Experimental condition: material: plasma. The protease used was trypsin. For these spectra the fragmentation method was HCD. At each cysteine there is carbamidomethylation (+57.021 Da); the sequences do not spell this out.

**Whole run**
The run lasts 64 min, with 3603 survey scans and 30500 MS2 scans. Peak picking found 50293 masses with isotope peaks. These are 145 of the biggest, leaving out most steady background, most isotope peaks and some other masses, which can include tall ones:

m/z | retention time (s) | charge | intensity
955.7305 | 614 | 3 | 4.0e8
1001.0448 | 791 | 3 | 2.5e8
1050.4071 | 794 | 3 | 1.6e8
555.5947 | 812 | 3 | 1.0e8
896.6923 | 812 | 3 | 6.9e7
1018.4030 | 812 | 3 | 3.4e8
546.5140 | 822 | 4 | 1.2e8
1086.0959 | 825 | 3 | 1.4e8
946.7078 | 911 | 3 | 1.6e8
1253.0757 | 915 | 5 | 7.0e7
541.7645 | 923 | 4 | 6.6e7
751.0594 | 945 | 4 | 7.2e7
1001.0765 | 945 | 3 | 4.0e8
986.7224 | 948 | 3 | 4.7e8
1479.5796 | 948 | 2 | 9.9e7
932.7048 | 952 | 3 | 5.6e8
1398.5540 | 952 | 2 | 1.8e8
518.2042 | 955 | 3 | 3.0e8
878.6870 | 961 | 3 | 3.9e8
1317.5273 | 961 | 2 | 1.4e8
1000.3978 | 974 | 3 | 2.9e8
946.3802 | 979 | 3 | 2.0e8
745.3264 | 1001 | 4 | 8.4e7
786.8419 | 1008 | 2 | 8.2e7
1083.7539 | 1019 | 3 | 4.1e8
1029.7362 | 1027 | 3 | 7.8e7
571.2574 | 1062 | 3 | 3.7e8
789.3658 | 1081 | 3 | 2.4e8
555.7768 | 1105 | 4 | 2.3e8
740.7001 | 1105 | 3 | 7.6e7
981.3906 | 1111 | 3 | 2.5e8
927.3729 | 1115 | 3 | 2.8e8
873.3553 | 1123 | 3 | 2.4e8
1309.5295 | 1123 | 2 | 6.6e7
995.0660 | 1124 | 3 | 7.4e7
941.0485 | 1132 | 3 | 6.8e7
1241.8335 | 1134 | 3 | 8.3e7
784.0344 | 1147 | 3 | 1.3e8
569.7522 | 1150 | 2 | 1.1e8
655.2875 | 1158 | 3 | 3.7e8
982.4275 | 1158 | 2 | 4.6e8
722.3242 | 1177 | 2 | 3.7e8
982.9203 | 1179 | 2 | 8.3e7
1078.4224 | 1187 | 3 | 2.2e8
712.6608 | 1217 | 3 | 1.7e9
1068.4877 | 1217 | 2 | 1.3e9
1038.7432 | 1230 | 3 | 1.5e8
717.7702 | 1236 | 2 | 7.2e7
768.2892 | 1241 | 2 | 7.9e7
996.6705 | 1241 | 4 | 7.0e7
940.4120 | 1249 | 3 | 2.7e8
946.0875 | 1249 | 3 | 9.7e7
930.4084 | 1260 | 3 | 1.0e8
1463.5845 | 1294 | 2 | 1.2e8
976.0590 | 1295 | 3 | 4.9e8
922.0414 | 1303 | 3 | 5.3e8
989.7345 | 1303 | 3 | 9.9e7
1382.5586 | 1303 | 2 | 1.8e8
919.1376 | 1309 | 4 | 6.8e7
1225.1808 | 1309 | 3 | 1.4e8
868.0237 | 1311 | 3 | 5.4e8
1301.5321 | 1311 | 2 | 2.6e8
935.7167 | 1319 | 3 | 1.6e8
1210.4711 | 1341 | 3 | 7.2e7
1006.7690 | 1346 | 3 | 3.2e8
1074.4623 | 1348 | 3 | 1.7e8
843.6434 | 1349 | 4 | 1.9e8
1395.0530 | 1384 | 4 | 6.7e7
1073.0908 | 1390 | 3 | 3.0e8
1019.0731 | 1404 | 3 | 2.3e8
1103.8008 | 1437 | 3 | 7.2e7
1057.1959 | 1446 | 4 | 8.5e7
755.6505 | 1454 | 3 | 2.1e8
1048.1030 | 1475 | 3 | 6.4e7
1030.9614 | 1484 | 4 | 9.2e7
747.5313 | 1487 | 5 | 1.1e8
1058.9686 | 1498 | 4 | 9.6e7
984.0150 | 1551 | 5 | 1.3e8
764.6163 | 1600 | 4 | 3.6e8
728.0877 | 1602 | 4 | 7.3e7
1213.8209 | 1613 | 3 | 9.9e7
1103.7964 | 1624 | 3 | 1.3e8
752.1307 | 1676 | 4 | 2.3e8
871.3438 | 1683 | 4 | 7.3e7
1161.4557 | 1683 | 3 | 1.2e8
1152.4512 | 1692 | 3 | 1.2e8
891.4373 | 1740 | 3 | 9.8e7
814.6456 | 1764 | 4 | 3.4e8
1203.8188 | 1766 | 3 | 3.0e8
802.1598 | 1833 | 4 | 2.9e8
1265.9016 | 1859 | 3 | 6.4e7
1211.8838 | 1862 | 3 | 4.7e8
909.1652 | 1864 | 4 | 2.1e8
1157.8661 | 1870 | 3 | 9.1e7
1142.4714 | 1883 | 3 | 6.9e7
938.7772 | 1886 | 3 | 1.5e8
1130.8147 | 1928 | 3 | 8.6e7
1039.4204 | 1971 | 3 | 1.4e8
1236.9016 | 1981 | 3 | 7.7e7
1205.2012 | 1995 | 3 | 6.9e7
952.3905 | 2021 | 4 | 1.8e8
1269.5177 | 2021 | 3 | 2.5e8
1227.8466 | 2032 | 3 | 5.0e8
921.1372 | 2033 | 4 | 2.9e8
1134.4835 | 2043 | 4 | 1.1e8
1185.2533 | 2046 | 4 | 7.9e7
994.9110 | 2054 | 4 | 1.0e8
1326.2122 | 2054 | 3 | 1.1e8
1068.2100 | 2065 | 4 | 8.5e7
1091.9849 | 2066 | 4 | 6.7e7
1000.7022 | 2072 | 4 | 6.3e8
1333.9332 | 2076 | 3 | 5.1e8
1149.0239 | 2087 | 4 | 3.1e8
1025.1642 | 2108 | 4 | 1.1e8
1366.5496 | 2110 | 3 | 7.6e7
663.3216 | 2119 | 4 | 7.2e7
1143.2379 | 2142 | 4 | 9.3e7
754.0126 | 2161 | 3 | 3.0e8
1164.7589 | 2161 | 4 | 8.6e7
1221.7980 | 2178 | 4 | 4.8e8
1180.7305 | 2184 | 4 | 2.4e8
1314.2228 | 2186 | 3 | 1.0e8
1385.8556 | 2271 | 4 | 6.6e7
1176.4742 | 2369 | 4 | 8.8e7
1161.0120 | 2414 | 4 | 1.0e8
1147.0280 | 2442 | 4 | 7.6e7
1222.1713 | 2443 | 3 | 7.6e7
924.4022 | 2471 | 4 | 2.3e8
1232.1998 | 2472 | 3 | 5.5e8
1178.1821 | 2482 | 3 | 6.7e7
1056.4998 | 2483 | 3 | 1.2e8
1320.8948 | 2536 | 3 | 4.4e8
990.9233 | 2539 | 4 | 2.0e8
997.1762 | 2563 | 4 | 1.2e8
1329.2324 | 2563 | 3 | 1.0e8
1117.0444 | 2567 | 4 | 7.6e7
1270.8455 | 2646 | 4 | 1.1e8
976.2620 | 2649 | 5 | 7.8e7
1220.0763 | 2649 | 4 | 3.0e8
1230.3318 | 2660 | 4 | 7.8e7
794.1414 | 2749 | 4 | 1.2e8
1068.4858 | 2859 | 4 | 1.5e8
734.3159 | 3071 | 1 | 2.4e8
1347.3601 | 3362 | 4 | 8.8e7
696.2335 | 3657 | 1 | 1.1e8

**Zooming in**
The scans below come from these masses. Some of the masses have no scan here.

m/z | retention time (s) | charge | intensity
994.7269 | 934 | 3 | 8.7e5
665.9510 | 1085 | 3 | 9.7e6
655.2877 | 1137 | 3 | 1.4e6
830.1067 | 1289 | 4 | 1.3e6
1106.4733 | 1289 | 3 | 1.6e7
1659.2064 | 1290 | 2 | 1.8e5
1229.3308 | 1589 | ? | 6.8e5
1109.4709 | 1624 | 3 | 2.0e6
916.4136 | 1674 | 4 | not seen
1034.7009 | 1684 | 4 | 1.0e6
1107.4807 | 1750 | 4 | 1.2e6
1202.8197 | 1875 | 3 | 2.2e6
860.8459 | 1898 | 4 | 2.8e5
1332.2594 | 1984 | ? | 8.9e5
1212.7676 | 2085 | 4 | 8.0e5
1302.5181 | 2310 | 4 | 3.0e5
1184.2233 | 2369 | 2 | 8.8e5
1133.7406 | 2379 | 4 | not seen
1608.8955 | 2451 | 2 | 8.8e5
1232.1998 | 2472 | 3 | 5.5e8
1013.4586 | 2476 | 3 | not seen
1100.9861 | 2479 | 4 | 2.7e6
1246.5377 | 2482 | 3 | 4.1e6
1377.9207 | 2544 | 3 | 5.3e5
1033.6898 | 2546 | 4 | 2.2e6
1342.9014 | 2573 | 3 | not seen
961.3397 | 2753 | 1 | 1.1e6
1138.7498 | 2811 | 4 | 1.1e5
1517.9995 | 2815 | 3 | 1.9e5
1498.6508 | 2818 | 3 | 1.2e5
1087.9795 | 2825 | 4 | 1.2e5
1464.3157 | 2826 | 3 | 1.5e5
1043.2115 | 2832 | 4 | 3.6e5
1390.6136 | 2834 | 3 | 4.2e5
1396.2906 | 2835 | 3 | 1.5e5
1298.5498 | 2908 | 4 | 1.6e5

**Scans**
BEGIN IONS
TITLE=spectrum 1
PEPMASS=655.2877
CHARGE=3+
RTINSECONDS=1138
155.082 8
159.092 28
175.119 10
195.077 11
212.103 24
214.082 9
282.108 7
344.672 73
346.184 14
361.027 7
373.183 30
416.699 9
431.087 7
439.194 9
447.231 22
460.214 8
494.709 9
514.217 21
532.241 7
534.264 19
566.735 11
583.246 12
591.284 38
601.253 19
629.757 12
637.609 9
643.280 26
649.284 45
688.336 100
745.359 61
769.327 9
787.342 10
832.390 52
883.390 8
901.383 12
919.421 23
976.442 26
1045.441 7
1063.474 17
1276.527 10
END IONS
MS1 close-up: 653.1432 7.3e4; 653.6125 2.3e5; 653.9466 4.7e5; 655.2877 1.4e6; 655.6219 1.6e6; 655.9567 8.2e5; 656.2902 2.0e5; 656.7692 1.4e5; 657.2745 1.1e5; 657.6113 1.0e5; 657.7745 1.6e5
Peak annotations:
175.119: y1
346.184: y3
447.231: y4
534.264: y5
591.284: y6
688.336: y7
344.672: y7++
745.359: y8
373.183: y8++
832.390: y9
416.699: y9++
919.421: y10
460.214: y10++
976.442: y11
1063.474: y12
532.241: y12++
212.103: b2
601.253: b7
787.342: b8
901.383: b9
1045.441: b11
1276.527: b14
195.077: b2-NH3
282.108: b3-NH3
439.194: b5-H2O
583.246: b7-H2O
769.327: b8-H2O
649.284: precursor-H2O+++
155.082: int(GP)
159.092: imm(W)
Putative peptide: NPSSAGSWNSGSSGPGSTGNR (confidence 98%)

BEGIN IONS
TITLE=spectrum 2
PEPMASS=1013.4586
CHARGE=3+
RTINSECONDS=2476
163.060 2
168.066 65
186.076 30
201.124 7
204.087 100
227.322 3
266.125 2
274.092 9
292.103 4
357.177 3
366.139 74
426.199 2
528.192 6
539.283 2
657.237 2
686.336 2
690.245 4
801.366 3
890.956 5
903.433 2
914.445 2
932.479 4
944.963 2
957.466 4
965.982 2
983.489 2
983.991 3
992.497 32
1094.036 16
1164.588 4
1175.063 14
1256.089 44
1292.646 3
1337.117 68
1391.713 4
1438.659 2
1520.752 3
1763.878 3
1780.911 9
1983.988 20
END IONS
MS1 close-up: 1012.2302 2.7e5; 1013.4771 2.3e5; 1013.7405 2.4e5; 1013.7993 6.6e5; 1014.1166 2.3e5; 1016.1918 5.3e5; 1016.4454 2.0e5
Peak annotations:
357.177: b3
686.336: b6
801.366: b7
914.445: b8
1164.588: b10
1292.646: b11
1391.713: b12
1520.752: b13
426.199: b4-H2O
539.283: b5-H2O
201.124: a2
168.066: ox HexNAc-2H2O
186.076: ox HexNAc-H2O
204.087: ox HexNAc
366.139: ox HexHexNAc
528.192: ox Hex2HexNAc
890.956: Y0++
992.497: Y1++
1094.036: Y2++
1175.063: Y3++
1256.089: Y4++
1337.117: Y5++
1780.911: Y0
1983.988: Y1
266.125: int(HQ)
Putative peptide: DLQSLEDILHQVENK plus an N-glycan near 1257 Da; its composition is open (confidence 90%)

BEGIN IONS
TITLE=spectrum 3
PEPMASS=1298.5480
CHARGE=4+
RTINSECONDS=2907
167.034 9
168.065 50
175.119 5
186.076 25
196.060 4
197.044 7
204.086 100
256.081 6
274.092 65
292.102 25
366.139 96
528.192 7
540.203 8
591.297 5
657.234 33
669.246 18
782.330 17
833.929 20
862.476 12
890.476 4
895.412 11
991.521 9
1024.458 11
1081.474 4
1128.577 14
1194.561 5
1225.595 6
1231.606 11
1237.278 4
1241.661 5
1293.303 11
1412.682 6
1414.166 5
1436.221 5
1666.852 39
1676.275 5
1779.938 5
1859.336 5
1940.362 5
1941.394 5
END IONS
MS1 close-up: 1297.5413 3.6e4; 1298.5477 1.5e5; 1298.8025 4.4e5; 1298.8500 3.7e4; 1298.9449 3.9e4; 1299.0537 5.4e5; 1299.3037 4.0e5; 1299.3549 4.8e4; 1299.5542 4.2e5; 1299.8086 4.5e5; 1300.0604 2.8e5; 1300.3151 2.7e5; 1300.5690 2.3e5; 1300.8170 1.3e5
Peak annotations: no ion series assigned
Putative peptide: unknown

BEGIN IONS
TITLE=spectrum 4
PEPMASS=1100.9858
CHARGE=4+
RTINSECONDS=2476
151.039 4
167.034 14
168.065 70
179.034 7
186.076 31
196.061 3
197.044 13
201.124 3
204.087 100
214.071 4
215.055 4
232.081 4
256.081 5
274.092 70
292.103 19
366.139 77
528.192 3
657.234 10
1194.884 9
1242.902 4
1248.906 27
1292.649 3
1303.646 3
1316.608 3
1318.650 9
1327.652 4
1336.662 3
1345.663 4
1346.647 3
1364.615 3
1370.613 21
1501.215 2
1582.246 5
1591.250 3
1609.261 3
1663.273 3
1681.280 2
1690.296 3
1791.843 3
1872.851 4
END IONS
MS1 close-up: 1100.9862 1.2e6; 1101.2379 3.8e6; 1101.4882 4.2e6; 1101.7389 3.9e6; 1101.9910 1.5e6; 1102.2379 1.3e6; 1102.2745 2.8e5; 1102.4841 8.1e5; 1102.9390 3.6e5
Peak annotations: no ion series assigned
Putative peptide: not identified

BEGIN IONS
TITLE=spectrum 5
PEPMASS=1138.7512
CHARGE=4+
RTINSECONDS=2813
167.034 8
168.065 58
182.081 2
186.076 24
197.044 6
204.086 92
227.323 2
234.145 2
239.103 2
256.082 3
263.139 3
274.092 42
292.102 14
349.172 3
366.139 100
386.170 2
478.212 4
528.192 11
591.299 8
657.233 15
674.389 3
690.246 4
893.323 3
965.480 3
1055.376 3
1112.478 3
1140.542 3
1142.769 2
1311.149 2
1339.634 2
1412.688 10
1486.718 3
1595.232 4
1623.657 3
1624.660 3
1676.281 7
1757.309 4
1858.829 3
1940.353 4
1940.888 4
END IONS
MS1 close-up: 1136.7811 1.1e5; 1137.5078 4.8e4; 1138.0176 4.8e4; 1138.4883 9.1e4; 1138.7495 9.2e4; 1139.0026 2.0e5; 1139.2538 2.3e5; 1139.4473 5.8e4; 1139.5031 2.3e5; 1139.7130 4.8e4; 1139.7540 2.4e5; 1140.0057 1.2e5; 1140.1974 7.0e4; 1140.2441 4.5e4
Peak annotations:
234.145: y2
349.172: y3
478.212: y4
591.299: y5
965.480: y9
263.139: b2
674.389: b6
168.065: ox HexNAc-2H2O
186.076: ox HexNAc-H2O
204.086: ox HexNAc
366.139: ox HexHexNAc
528.192: ox Hex2HexNAc
1311.149: Y0++
1412.688: Y1++
1676.281: Y4++
1757.309: Y5++
Putative peptide: VYLQGLIDCYLFGNSSTVLEDSK carrying about 1931 Da of N-glycan of unsettled composition (confidence 90%)

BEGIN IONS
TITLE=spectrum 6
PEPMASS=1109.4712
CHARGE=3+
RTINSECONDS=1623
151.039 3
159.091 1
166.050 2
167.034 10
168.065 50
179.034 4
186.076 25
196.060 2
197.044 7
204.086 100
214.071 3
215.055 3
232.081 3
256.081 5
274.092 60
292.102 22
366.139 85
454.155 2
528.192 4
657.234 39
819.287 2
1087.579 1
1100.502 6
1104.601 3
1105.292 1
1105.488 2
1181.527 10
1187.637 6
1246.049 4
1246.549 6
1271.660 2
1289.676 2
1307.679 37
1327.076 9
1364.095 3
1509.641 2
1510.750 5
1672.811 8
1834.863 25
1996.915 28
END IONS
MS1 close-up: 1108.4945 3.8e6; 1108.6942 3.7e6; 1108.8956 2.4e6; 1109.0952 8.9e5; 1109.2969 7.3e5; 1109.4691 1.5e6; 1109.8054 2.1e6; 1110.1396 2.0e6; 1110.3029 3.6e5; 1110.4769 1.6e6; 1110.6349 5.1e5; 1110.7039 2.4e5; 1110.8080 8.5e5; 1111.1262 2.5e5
Peak annotations: no ion series assigned
Putative peptide: no reliable match

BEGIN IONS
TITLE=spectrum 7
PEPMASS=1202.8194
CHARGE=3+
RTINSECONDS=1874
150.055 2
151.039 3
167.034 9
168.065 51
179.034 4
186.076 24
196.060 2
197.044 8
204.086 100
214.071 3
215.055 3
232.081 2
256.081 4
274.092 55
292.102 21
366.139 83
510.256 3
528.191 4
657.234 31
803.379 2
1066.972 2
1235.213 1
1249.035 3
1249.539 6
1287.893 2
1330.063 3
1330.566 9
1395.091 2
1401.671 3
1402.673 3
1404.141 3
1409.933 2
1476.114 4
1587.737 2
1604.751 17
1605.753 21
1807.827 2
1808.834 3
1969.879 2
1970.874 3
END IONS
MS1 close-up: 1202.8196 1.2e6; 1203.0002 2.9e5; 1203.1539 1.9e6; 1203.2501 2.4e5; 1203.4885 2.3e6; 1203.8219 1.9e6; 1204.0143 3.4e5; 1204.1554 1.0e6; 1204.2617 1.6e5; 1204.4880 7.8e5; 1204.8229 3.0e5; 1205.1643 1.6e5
Peak annotations: no ion series assigned
Putative peptide: no peptide assigned

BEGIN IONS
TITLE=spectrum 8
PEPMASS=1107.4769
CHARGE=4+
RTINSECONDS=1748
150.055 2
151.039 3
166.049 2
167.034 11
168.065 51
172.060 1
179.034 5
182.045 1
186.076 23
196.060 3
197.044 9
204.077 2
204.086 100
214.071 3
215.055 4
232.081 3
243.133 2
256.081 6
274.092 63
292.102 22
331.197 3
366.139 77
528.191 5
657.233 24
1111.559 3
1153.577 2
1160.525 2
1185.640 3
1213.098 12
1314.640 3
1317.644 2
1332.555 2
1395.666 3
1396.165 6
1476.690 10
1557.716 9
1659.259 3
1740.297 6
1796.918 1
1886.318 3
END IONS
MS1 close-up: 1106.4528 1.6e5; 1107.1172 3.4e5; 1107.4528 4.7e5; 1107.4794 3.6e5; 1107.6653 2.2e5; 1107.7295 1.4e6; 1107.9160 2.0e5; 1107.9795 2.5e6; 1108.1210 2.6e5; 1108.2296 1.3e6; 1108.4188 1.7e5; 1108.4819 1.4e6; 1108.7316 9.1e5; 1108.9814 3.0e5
Peak annotations: no ion series assigned
Putative peptide: unknown

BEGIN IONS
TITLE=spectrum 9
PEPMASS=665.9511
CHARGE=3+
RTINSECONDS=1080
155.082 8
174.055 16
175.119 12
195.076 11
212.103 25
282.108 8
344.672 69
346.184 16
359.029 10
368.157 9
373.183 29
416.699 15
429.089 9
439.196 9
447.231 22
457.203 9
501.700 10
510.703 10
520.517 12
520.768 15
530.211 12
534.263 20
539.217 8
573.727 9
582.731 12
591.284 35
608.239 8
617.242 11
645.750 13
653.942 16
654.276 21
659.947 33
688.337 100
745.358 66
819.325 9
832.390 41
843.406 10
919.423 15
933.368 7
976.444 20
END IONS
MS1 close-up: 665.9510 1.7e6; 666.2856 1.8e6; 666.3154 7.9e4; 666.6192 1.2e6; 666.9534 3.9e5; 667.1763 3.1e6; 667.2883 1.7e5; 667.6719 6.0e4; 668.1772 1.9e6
Against scan 1, the neutral mass is about 31.99 Da heavier. The peaks in common include that scan's y7, y7++, y8, y8++, y9, y9++, y10 and y11. Moved by the same mass: scan 1's b8 to 819.325, b9 to 933.368.
Peak annotations:
175.119: y1
346.184: y3
447.231: y4
534.263: y5
591.284: y6
688.337: y7
344.672: y7++
745.358: y8
373.183: y8++
832.390: y9
416.699: y9++
919.423: y10
976.444: y11
212.103: b2
457.203: b5
819.325: b8
933.368: b9
195.076: b2-NH3
282.108: b3-NH3
368.157: b4-H2O
439.196: b5-H2O
659.947: precursor-H2O+++
155.082: int(GP)
Putative peptide: NPSSAGSW(+31.99)NSGSSGPGSTGNR (confidence 85%)

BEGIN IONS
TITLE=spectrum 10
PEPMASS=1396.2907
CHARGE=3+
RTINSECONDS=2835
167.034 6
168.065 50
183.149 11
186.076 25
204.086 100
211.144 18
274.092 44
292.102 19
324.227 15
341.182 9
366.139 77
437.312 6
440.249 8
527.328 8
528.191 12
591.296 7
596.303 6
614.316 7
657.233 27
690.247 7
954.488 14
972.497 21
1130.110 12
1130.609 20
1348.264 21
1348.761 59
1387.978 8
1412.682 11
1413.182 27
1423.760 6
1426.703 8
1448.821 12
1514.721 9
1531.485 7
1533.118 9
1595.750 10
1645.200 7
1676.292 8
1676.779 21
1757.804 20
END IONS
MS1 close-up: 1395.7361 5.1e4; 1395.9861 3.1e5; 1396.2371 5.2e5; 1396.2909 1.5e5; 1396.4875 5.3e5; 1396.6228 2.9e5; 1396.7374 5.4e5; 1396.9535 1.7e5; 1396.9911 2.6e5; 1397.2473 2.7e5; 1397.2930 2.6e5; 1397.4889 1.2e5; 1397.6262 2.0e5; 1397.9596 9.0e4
Peak annotations: no ion series assigned
Putative peptide: no peptide assigned

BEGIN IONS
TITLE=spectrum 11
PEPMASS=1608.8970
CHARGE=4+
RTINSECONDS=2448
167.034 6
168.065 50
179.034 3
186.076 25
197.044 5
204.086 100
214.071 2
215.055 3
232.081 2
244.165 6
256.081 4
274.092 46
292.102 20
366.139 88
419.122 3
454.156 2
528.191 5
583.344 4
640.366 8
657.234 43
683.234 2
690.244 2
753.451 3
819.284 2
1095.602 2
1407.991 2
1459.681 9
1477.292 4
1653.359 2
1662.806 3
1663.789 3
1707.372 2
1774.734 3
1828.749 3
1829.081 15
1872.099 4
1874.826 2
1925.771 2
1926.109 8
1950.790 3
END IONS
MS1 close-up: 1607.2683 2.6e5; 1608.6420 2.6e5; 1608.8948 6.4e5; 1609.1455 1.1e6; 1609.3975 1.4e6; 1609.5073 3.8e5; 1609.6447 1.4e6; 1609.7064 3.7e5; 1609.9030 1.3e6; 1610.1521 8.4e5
Peak annotations: no ion series assigned
Putative peptide: no confident match

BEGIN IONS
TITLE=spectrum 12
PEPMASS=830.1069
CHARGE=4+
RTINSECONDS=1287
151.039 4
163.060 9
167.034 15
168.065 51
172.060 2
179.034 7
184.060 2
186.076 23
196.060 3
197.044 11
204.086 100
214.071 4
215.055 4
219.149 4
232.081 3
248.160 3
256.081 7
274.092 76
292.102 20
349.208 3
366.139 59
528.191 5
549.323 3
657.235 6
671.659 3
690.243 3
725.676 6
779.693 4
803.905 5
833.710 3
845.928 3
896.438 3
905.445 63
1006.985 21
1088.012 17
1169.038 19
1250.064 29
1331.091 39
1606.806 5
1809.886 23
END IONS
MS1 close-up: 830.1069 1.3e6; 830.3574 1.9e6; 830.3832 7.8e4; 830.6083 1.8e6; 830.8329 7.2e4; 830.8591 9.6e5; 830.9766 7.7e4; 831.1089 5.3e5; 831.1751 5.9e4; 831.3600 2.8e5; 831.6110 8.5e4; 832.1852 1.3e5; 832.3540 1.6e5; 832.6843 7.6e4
Peak annotations:
248.160: y2
349.208: y3
549.323: y5
219.149: a2
168.065: ox HexNAc-2H2O
186.076: ox HexNAc-H2O
204.086: ox HexNAc
274.092: ox NeuAc-H2O
292.102: ox NeuAc
366.139: ox HexHexNAc
528.191: ox Hex2HexNAc
657.235: ox HexHexNAcNeuAc
671.659: Y2+++
725.676: Y3+++
779.693: Y4+++
803.905: Y0++
833.710: Y5+++
905.445: Y1++
1006.985: Y2++
1088.012: Y3++
1169.038: Y4++
1250.064: Y5++
1606.806: Y0
1809.886: Y1
Putative peptide: FVEGSHN(+1710.60)STVSLTTK (confidence 90%)

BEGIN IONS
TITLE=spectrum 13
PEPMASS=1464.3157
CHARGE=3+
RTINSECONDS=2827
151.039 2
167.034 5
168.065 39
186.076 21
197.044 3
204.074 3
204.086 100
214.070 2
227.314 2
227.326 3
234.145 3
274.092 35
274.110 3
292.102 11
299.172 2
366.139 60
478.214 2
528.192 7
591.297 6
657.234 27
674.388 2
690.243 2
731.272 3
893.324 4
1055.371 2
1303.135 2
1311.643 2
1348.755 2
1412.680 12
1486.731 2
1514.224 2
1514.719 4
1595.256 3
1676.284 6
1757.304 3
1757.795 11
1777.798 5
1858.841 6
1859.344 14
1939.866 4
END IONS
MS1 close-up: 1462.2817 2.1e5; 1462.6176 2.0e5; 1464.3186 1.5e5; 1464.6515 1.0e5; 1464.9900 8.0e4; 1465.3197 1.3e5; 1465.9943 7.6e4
Peak annotations: no ion series assigned
Putative peptide: unidentified

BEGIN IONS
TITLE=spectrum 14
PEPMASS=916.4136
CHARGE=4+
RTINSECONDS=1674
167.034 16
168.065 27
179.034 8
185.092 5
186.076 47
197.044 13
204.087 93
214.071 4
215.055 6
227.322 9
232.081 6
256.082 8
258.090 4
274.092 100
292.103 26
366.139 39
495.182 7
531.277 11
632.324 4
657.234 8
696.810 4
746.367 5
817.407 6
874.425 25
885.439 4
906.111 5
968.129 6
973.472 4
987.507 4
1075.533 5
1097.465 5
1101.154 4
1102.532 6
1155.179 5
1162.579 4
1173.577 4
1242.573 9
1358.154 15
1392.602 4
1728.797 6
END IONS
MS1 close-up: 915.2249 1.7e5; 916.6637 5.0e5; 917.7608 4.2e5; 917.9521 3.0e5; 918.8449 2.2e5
Peak annotations: no ion series assigned
Putative peptide: unassigned

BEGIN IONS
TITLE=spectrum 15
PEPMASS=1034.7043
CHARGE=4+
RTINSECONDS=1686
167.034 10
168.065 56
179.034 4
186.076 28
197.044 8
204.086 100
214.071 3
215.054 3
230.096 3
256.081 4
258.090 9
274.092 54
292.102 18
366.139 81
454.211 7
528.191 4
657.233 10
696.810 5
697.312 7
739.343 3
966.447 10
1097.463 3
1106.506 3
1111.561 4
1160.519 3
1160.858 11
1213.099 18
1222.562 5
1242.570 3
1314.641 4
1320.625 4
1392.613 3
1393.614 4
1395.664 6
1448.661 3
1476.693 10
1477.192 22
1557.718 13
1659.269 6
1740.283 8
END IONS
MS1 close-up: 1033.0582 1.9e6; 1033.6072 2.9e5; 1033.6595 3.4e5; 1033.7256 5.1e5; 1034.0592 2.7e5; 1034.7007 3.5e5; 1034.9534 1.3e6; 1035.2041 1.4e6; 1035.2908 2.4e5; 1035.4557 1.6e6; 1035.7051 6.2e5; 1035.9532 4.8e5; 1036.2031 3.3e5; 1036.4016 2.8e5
Peak annotations: no ion series assigned
Putative peptide: unassigned

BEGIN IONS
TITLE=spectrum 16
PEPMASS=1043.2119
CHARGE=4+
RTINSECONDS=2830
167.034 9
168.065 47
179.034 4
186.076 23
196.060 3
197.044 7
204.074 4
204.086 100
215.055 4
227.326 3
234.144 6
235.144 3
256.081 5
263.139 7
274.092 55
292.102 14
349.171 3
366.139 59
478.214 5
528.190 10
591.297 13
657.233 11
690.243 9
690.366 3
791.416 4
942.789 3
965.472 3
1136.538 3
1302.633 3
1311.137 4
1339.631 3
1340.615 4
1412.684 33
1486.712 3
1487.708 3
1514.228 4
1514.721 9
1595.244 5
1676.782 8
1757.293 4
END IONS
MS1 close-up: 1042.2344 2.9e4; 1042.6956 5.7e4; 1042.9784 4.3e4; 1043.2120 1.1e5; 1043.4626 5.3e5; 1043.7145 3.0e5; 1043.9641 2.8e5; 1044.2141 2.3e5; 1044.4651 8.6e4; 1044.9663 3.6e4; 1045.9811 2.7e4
Peak annotations:
234.144: y2
349.171: y3
478.214: y4
591.297: y5
690.366: y6
791.416: y7
965.472: y9
1136.538: y11
263.139: b2
235.144: a2
168.065: ox HexNAc-2H2O
186.076: ox HexNAc-H2O
204.086: ox HexNAc
274.092: ox NeuAc-H2O
292.102: ox NeuAc
366.139: ox HexHexNAc
528.190: ox Hex2HexNAc
657.233: ox HexHexNAcNeuAc
1311.137: Y0++
1412.684: Y1++
1514.228: Y2++
1595.244: Y3++
1757.293: Y5++
1514.721: Y2++ 13C
Putative peptide: VYLQGLIDCYLFGN(+1548.54)SSTVLEDSK (confidence 90%)

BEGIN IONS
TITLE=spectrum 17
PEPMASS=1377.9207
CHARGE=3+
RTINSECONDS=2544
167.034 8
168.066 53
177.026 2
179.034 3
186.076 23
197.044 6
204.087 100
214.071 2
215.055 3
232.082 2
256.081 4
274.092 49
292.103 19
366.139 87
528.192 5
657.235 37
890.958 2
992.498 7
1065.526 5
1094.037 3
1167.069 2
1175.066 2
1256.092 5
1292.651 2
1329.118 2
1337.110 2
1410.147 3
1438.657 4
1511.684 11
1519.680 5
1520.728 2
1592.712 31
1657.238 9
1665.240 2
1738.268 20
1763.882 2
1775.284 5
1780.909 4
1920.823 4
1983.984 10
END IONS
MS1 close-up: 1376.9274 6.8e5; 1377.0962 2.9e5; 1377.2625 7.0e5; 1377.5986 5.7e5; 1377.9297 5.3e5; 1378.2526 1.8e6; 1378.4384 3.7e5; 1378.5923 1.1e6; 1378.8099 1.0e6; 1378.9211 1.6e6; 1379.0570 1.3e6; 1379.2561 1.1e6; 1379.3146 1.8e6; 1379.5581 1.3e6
Peak annotations: no ion series assigned
Putative peptide: not identified

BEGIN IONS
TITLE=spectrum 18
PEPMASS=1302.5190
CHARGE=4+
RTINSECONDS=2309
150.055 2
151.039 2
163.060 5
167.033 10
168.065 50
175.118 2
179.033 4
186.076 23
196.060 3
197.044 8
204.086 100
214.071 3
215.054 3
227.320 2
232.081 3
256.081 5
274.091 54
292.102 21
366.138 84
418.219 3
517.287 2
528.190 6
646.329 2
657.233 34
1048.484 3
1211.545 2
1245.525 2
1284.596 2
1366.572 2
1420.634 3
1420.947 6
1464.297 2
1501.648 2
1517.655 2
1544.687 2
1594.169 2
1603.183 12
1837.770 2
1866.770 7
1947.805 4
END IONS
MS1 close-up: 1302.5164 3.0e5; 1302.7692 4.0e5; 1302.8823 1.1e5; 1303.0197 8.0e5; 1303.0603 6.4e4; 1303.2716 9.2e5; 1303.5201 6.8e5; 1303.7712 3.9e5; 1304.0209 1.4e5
Peak annotations:
175.118: y1
418.219: y3
517.287: y4
646.329: y5
1048.484: y8
1211.545: y9
1837.770: y15
168.065: ox HexNAc-2H2O
186.076: ox HexNAc-H2O
204.086: ox HexNAc
274.091: ox NeuAc-H2O
292.102: ox NeuAc
366.138: ox HexHexNAc
528.190: ox Hex2HexNAc
657.233: ox HexHexNAcNeuAc
1501.648: Y0++
1603.183: Y1++
1866.770: Y4++
1947.805: Y5++
Putative peptide: EVSFLN(+2204.77)CSLDNGGCTHYCLEEVGWR (confidence 90%)

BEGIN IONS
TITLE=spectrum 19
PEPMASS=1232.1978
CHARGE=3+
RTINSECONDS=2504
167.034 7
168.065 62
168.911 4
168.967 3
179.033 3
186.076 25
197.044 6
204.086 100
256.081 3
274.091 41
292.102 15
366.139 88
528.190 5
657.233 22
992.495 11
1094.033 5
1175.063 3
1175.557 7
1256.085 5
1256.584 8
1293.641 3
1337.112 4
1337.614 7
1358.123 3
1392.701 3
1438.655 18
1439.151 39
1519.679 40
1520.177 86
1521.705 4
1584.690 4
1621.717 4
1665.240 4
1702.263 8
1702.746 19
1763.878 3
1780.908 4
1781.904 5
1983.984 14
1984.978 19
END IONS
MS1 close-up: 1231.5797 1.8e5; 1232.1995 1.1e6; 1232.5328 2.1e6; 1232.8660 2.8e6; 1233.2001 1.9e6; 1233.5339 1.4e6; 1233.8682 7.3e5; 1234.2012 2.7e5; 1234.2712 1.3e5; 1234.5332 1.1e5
Peak annotations: no ion series assigned
Putative peptide: no confident match

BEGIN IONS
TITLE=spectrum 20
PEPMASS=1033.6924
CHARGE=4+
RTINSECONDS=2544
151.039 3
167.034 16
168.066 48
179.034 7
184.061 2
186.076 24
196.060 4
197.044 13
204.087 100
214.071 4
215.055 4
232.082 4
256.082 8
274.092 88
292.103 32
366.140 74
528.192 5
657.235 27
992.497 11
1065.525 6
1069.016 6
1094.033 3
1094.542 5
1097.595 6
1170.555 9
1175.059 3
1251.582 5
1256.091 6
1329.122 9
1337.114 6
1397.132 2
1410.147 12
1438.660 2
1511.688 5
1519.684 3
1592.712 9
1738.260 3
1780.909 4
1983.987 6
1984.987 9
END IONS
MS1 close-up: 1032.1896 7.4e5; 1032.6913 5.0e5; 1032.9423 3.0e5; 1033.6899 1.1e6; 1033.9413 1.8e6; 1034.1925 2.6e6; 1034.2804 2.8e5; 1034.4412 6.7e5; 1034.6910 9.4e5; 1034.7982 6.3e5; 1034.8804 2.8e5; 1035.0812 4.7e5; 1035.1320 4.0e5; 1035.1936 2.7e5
Peak annotations: no ion series assigned
Putative peptide: unidentified

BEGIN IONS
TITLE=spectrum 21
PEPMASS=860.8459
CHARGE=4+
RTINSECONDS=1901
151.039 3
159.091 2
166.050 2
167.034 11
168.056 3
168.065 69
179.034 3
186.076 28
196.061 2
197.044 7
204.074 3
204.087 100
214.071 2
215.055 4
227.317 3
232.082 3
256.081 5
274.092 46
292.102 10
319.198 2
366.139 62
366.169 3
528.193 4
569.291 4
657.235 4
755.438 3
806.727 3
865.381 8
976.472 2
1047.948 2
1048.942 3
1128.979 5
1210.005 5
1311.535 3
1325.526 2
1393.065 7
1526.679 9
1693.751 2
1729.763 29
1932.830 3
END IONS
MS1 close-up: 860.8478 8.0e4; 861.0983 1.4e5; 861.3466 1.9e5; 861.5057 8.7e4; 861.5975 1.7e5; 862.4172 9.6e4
Peak annotations: no ion series assigned
Putative peptide: no peptide assigned

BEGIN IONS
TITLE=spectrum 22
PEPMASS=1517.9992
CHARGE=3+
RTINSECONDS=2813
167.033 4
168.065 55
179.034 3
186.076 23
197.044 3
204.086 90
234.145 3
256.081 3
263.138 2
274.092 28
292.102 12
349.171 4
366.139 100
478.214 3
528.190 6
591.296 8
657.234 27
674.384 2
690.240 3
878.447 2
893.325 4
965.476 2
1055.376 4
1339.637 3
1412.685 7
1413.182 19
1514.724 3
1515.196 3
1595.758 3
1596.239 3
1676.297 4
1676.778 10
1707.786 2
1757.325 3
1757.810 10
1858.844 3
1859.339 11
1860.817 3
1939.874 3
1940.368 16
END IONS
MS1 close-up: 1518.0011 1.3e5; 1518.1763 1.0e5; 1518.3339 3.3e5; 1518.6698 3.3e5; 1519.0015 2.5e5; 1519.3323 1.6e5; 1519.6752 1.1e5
Peak annotations: no ion series assigned
Putative peptide: no confident match

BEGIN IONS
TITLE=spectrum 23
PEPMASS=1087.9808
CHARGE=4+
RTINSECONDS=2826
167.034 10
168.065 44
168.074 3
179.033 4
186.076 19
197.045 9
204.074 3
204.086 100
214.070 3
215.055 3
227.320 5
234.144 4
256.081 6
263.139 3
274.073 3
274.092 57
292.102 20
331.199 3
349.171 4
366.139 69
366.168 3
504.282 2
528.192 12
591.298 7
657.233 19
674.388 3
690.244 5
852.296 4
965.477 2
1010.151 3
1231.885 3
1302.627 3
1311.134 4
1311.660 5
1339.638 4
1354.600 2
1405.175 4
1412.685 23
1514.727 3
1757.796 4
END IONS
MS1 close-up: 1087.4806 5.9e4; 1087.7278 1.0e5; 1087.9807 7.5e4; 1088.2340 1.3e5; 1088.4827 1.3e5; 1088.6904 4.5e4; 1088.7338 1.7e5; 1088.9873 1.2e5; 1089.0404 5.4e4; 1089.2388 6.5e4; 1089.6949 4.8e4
Peak annotations:
234.144: y2
349.171: y3
591.298: y5
965.477: y9
263.139: b2
504.282: b4
674.388: b6
168.065: ox HexNAc-2H2O
186.076: ox HexNAc-H2O
204.086: ox HexNAc
366.139: ox HexHexNAc
528.192: ox Hex2HexNAc
1311.134: Y0++
1412.685: Y1++
Putative peptide: VYLQGLIDCYLFGNSSTVLEDSK plus an N-glycan near 1728 Da; its composition is open (confidence 90%)

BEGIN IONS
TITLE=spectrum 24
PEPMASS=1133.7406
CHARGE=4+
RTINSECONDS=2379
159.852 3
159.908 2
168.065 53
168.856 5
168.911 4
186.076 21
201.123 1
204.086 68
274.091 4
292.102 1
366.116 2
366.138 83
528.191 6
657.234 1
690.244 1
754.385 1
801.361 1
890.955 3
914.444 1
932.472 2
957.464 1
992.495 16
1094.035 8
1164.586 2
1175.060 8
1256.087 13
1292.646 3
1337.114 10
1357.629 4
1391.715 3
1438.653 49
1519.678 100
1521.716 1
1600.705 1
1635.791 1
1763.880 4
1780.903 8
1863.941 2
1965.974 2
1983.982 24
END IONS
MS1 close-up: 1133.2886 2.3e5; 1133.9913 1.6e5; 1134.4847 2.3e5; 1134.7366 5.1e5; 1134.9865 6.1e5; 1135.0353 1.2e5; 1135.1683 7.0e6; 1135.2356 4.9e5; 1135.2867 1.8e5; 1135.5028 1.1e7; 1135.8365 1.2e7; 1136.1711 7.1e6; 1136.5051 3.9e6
Peak annotations:
754.385: y6
801.361: b7
914.444: b8
1164.586: b10
1292.646: b11
1391.715: b12
201.123: a2
168.065: ox HexNAc-2H2O
186.076: ox HexNAc-H2O
204.086: ox HexNAc
366.138: ox HexHexNAc
528.191: ox Hex2HexNAc
890.955: Y0++
992.495: Y1++
1094.035: Y2++
1175.060: Y3++
1256.087: Y4++
1337.114: Y5++
1780.903: Y0
1983.982: Y1
Putative peptide: DLQSLEDILHQVENK carrying about 2750 Da of N-glycan of unsettled composition, taking the precursor as the M+1 isotope peak (confidence 90%)

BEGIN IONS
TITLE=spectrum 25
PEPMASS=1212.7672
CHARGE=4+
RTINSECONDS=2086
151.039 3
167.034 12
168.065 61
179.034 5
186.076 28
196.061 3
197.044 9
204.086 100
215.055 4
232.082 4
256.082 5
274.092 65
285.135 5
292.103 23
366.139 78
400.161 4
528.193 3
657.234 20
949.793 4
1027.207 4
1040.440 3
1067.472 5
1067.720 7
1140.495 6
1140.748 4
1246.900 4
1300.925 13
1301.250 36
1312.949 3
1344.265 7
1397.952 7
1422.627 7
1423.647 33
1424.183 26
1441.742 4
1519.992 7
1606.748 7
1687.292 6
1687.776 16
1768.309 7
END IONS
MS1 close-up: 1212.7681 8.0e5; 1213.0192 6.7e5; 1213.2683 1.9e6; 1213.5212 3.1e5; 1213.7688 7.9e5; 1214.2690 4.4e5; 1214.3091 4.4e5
Peak annotations: no ion series assigned
Putative peptide: unidentified

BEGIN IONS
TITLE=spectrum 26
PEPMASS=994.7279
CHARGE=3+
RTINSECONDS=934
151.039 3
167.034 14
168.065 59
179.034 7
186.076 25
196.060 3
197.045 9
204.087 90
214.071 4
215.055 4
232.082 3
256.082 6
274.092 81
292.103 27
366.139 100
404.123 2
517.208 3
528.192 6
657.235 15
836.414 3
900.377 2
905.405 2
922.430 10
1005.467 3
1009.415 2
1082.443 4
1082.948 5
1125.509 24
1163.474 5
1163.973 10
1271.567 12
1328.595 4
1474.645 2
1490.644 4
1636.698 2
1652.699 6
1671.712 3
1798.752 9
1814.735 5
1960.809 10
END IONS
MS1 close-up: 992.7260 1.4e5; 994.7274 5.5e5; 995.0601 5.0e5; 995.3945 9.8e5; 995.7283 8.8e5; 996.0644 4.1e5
Peak annotations:
404.123: b3
517.208: b4
168.065: ox HexNAc-2H2O
186.076: ox HexNAc-H2O
204.087: ox HexNAc
274.092: ox NeuAc-H2O
292.103: ox NeuAc
366.139: ox HexHexNAc
528.192: ox Hex2HexNAc
657.235: ox HexHexNAcNeuAc
922.430: Y0
1125.509: Y1
1271.567: Y1+Fuc
1328.595: Y2
1474.645: Y2+Fuc
1490.644: Y3
1652.699: Y4
1814.735: Y5
Putative peptide: CEN(+2059.73)LTTGK (confidence 90%)

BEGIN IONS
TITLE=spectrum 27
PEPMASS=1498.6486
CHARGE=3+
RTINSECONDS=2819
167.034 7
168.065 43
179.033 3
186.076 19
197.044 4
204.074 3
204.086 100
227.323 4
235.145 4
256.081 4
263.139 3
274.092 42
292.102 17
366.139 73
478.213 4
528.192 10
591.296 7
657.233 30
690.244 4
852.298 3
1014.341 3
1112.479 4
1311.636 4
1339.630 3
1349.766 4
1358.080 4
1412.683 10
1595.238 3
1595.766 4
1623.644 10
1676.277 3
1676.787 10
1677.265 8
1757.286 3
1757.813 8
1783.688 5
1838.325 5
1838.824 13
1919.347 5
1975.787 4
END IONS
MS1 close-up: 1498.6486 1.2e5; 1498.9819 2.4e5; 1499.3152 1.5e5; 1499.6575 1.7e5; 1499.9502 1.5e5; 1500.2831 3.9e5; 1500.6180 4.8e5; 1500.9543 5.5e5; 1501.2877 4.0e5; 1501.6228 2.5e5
Peak annotations: no ion series assigned
Putative peptide: no peptide assigned

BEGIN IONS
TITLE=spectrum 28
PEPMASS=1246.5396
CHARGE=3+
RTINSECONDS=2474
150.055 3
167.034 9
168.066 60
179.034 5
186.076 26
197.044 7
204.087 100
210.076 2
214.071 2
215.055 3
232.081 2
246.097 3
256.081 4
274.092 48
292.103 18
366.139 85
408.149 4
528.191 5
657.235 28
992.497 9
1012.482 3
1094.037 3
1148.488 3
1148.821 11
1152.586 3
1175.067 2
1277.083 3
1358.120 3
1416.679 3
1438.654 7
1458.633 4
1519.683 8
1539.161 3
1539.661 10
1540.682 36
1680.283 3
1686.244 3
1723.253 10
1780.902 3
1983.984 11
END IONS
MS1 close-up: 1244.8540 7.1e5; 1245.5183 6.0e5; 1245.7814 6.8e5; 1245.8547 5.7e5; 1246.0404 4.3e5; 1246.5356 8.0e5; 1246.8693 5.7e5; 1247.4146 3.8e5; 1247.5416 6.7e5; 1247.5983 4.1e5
Peak annotations: no ion series assigned
Putative peptide: no peptide assigned

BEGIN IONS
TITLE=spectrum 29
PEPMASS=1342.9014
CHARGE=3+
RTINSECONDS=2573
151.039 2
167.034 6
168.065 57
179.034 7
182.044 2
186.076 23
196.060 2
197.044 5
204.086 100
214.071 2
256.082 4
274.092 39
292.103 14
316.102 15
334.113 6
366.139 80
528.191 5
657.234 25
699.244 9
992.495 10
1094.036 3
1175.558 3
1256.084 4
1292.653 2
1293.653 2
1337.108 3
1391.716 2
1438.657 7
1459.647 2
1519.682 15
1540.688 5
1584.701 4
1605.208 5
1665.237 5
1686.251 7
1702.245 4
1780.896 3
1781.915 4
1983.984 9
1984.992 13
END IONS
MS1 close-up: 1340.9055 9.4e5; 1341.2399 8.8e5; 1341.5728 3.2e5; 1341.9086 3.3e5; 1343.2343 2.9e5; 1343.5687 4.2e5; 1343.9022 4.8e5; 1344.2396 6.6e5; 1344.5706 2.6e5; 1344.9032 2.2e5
Peak annotations: no ion series assigned
Putative peptide: unidentified

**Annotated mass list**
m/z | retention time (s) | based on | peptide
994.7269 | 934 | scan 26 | CEN(+2059.73)LTTGK
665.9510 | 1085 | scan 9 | NPSSAGSW(+31.99)NSGSSGPGSTGNR
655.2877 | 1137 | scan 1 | NPSSAGSWNSGSSGPGSTGNR
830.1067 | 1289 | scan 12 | FVEGSHN(+1710.60)STVSLTTK
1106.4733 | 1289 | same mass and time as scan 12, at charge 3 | FVEGSHN(+1710.60)STVSLTTK
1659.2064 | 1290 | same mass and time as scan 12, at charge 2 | FVEGSHN(+1710.60)STVSLTTK
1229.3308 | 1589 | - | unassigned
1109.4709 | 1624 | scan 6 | unassigned
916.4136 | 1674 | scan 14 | unassigned
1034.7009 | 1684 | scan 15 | unassigned
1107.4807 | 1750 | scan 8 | unassigned
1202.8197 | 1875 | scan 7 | unassigned
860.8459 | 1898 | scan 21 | unassigned
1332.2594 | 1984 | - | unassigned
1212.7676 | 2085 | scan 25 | unassigned
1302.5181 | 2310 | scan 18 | EVSFLN(+2204.77)CSLDNGGCTHYCLEEVGWR
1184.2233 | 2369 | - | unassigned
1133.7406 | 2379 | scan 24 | DLQSLEDILHQVENK, glycosylated (about 2750 Da of glycan, composition uncertain), taking the precursor as the M+1 isotope peak
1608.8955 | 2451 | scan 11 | unassigned
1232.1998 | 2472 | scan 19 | unassigned
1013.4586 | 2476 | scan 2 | DLQSLEDILHQVENK plus an N-glycan near 1257 Da; its composition is open
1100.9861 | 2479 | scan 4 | unassigned
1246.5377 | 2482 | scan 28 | unassigned
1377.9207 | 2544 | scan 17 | unassigned
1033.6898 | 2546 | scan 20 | unassigned
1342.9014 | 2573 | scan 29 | unassigned
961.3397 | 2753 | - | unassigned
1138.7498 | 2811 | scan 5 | VYLQGLIDCYLFGNSSTVLEDSK with an N-glycan of about 1931 Da, composition not settled
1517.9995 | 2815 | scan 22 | unassigned
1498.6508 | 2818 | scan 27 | unassigned
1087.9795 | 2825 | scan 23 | VYLQGLIDCYLFGNSSTVLEDSK with an N-glycan of about 1728 Da, composition not settled
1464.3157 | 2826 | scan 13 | unassigned
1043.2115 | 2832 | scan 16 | VYLQGLIDCYLFGN(+1548.54)SSTVLEDSK
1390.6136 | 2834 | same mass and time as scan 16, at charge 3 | VYLQGLIDCYLFGN(+1548.54)SSTVLEDSK
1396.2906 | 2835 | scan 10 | unassigned
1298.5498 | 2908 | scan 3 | unassigned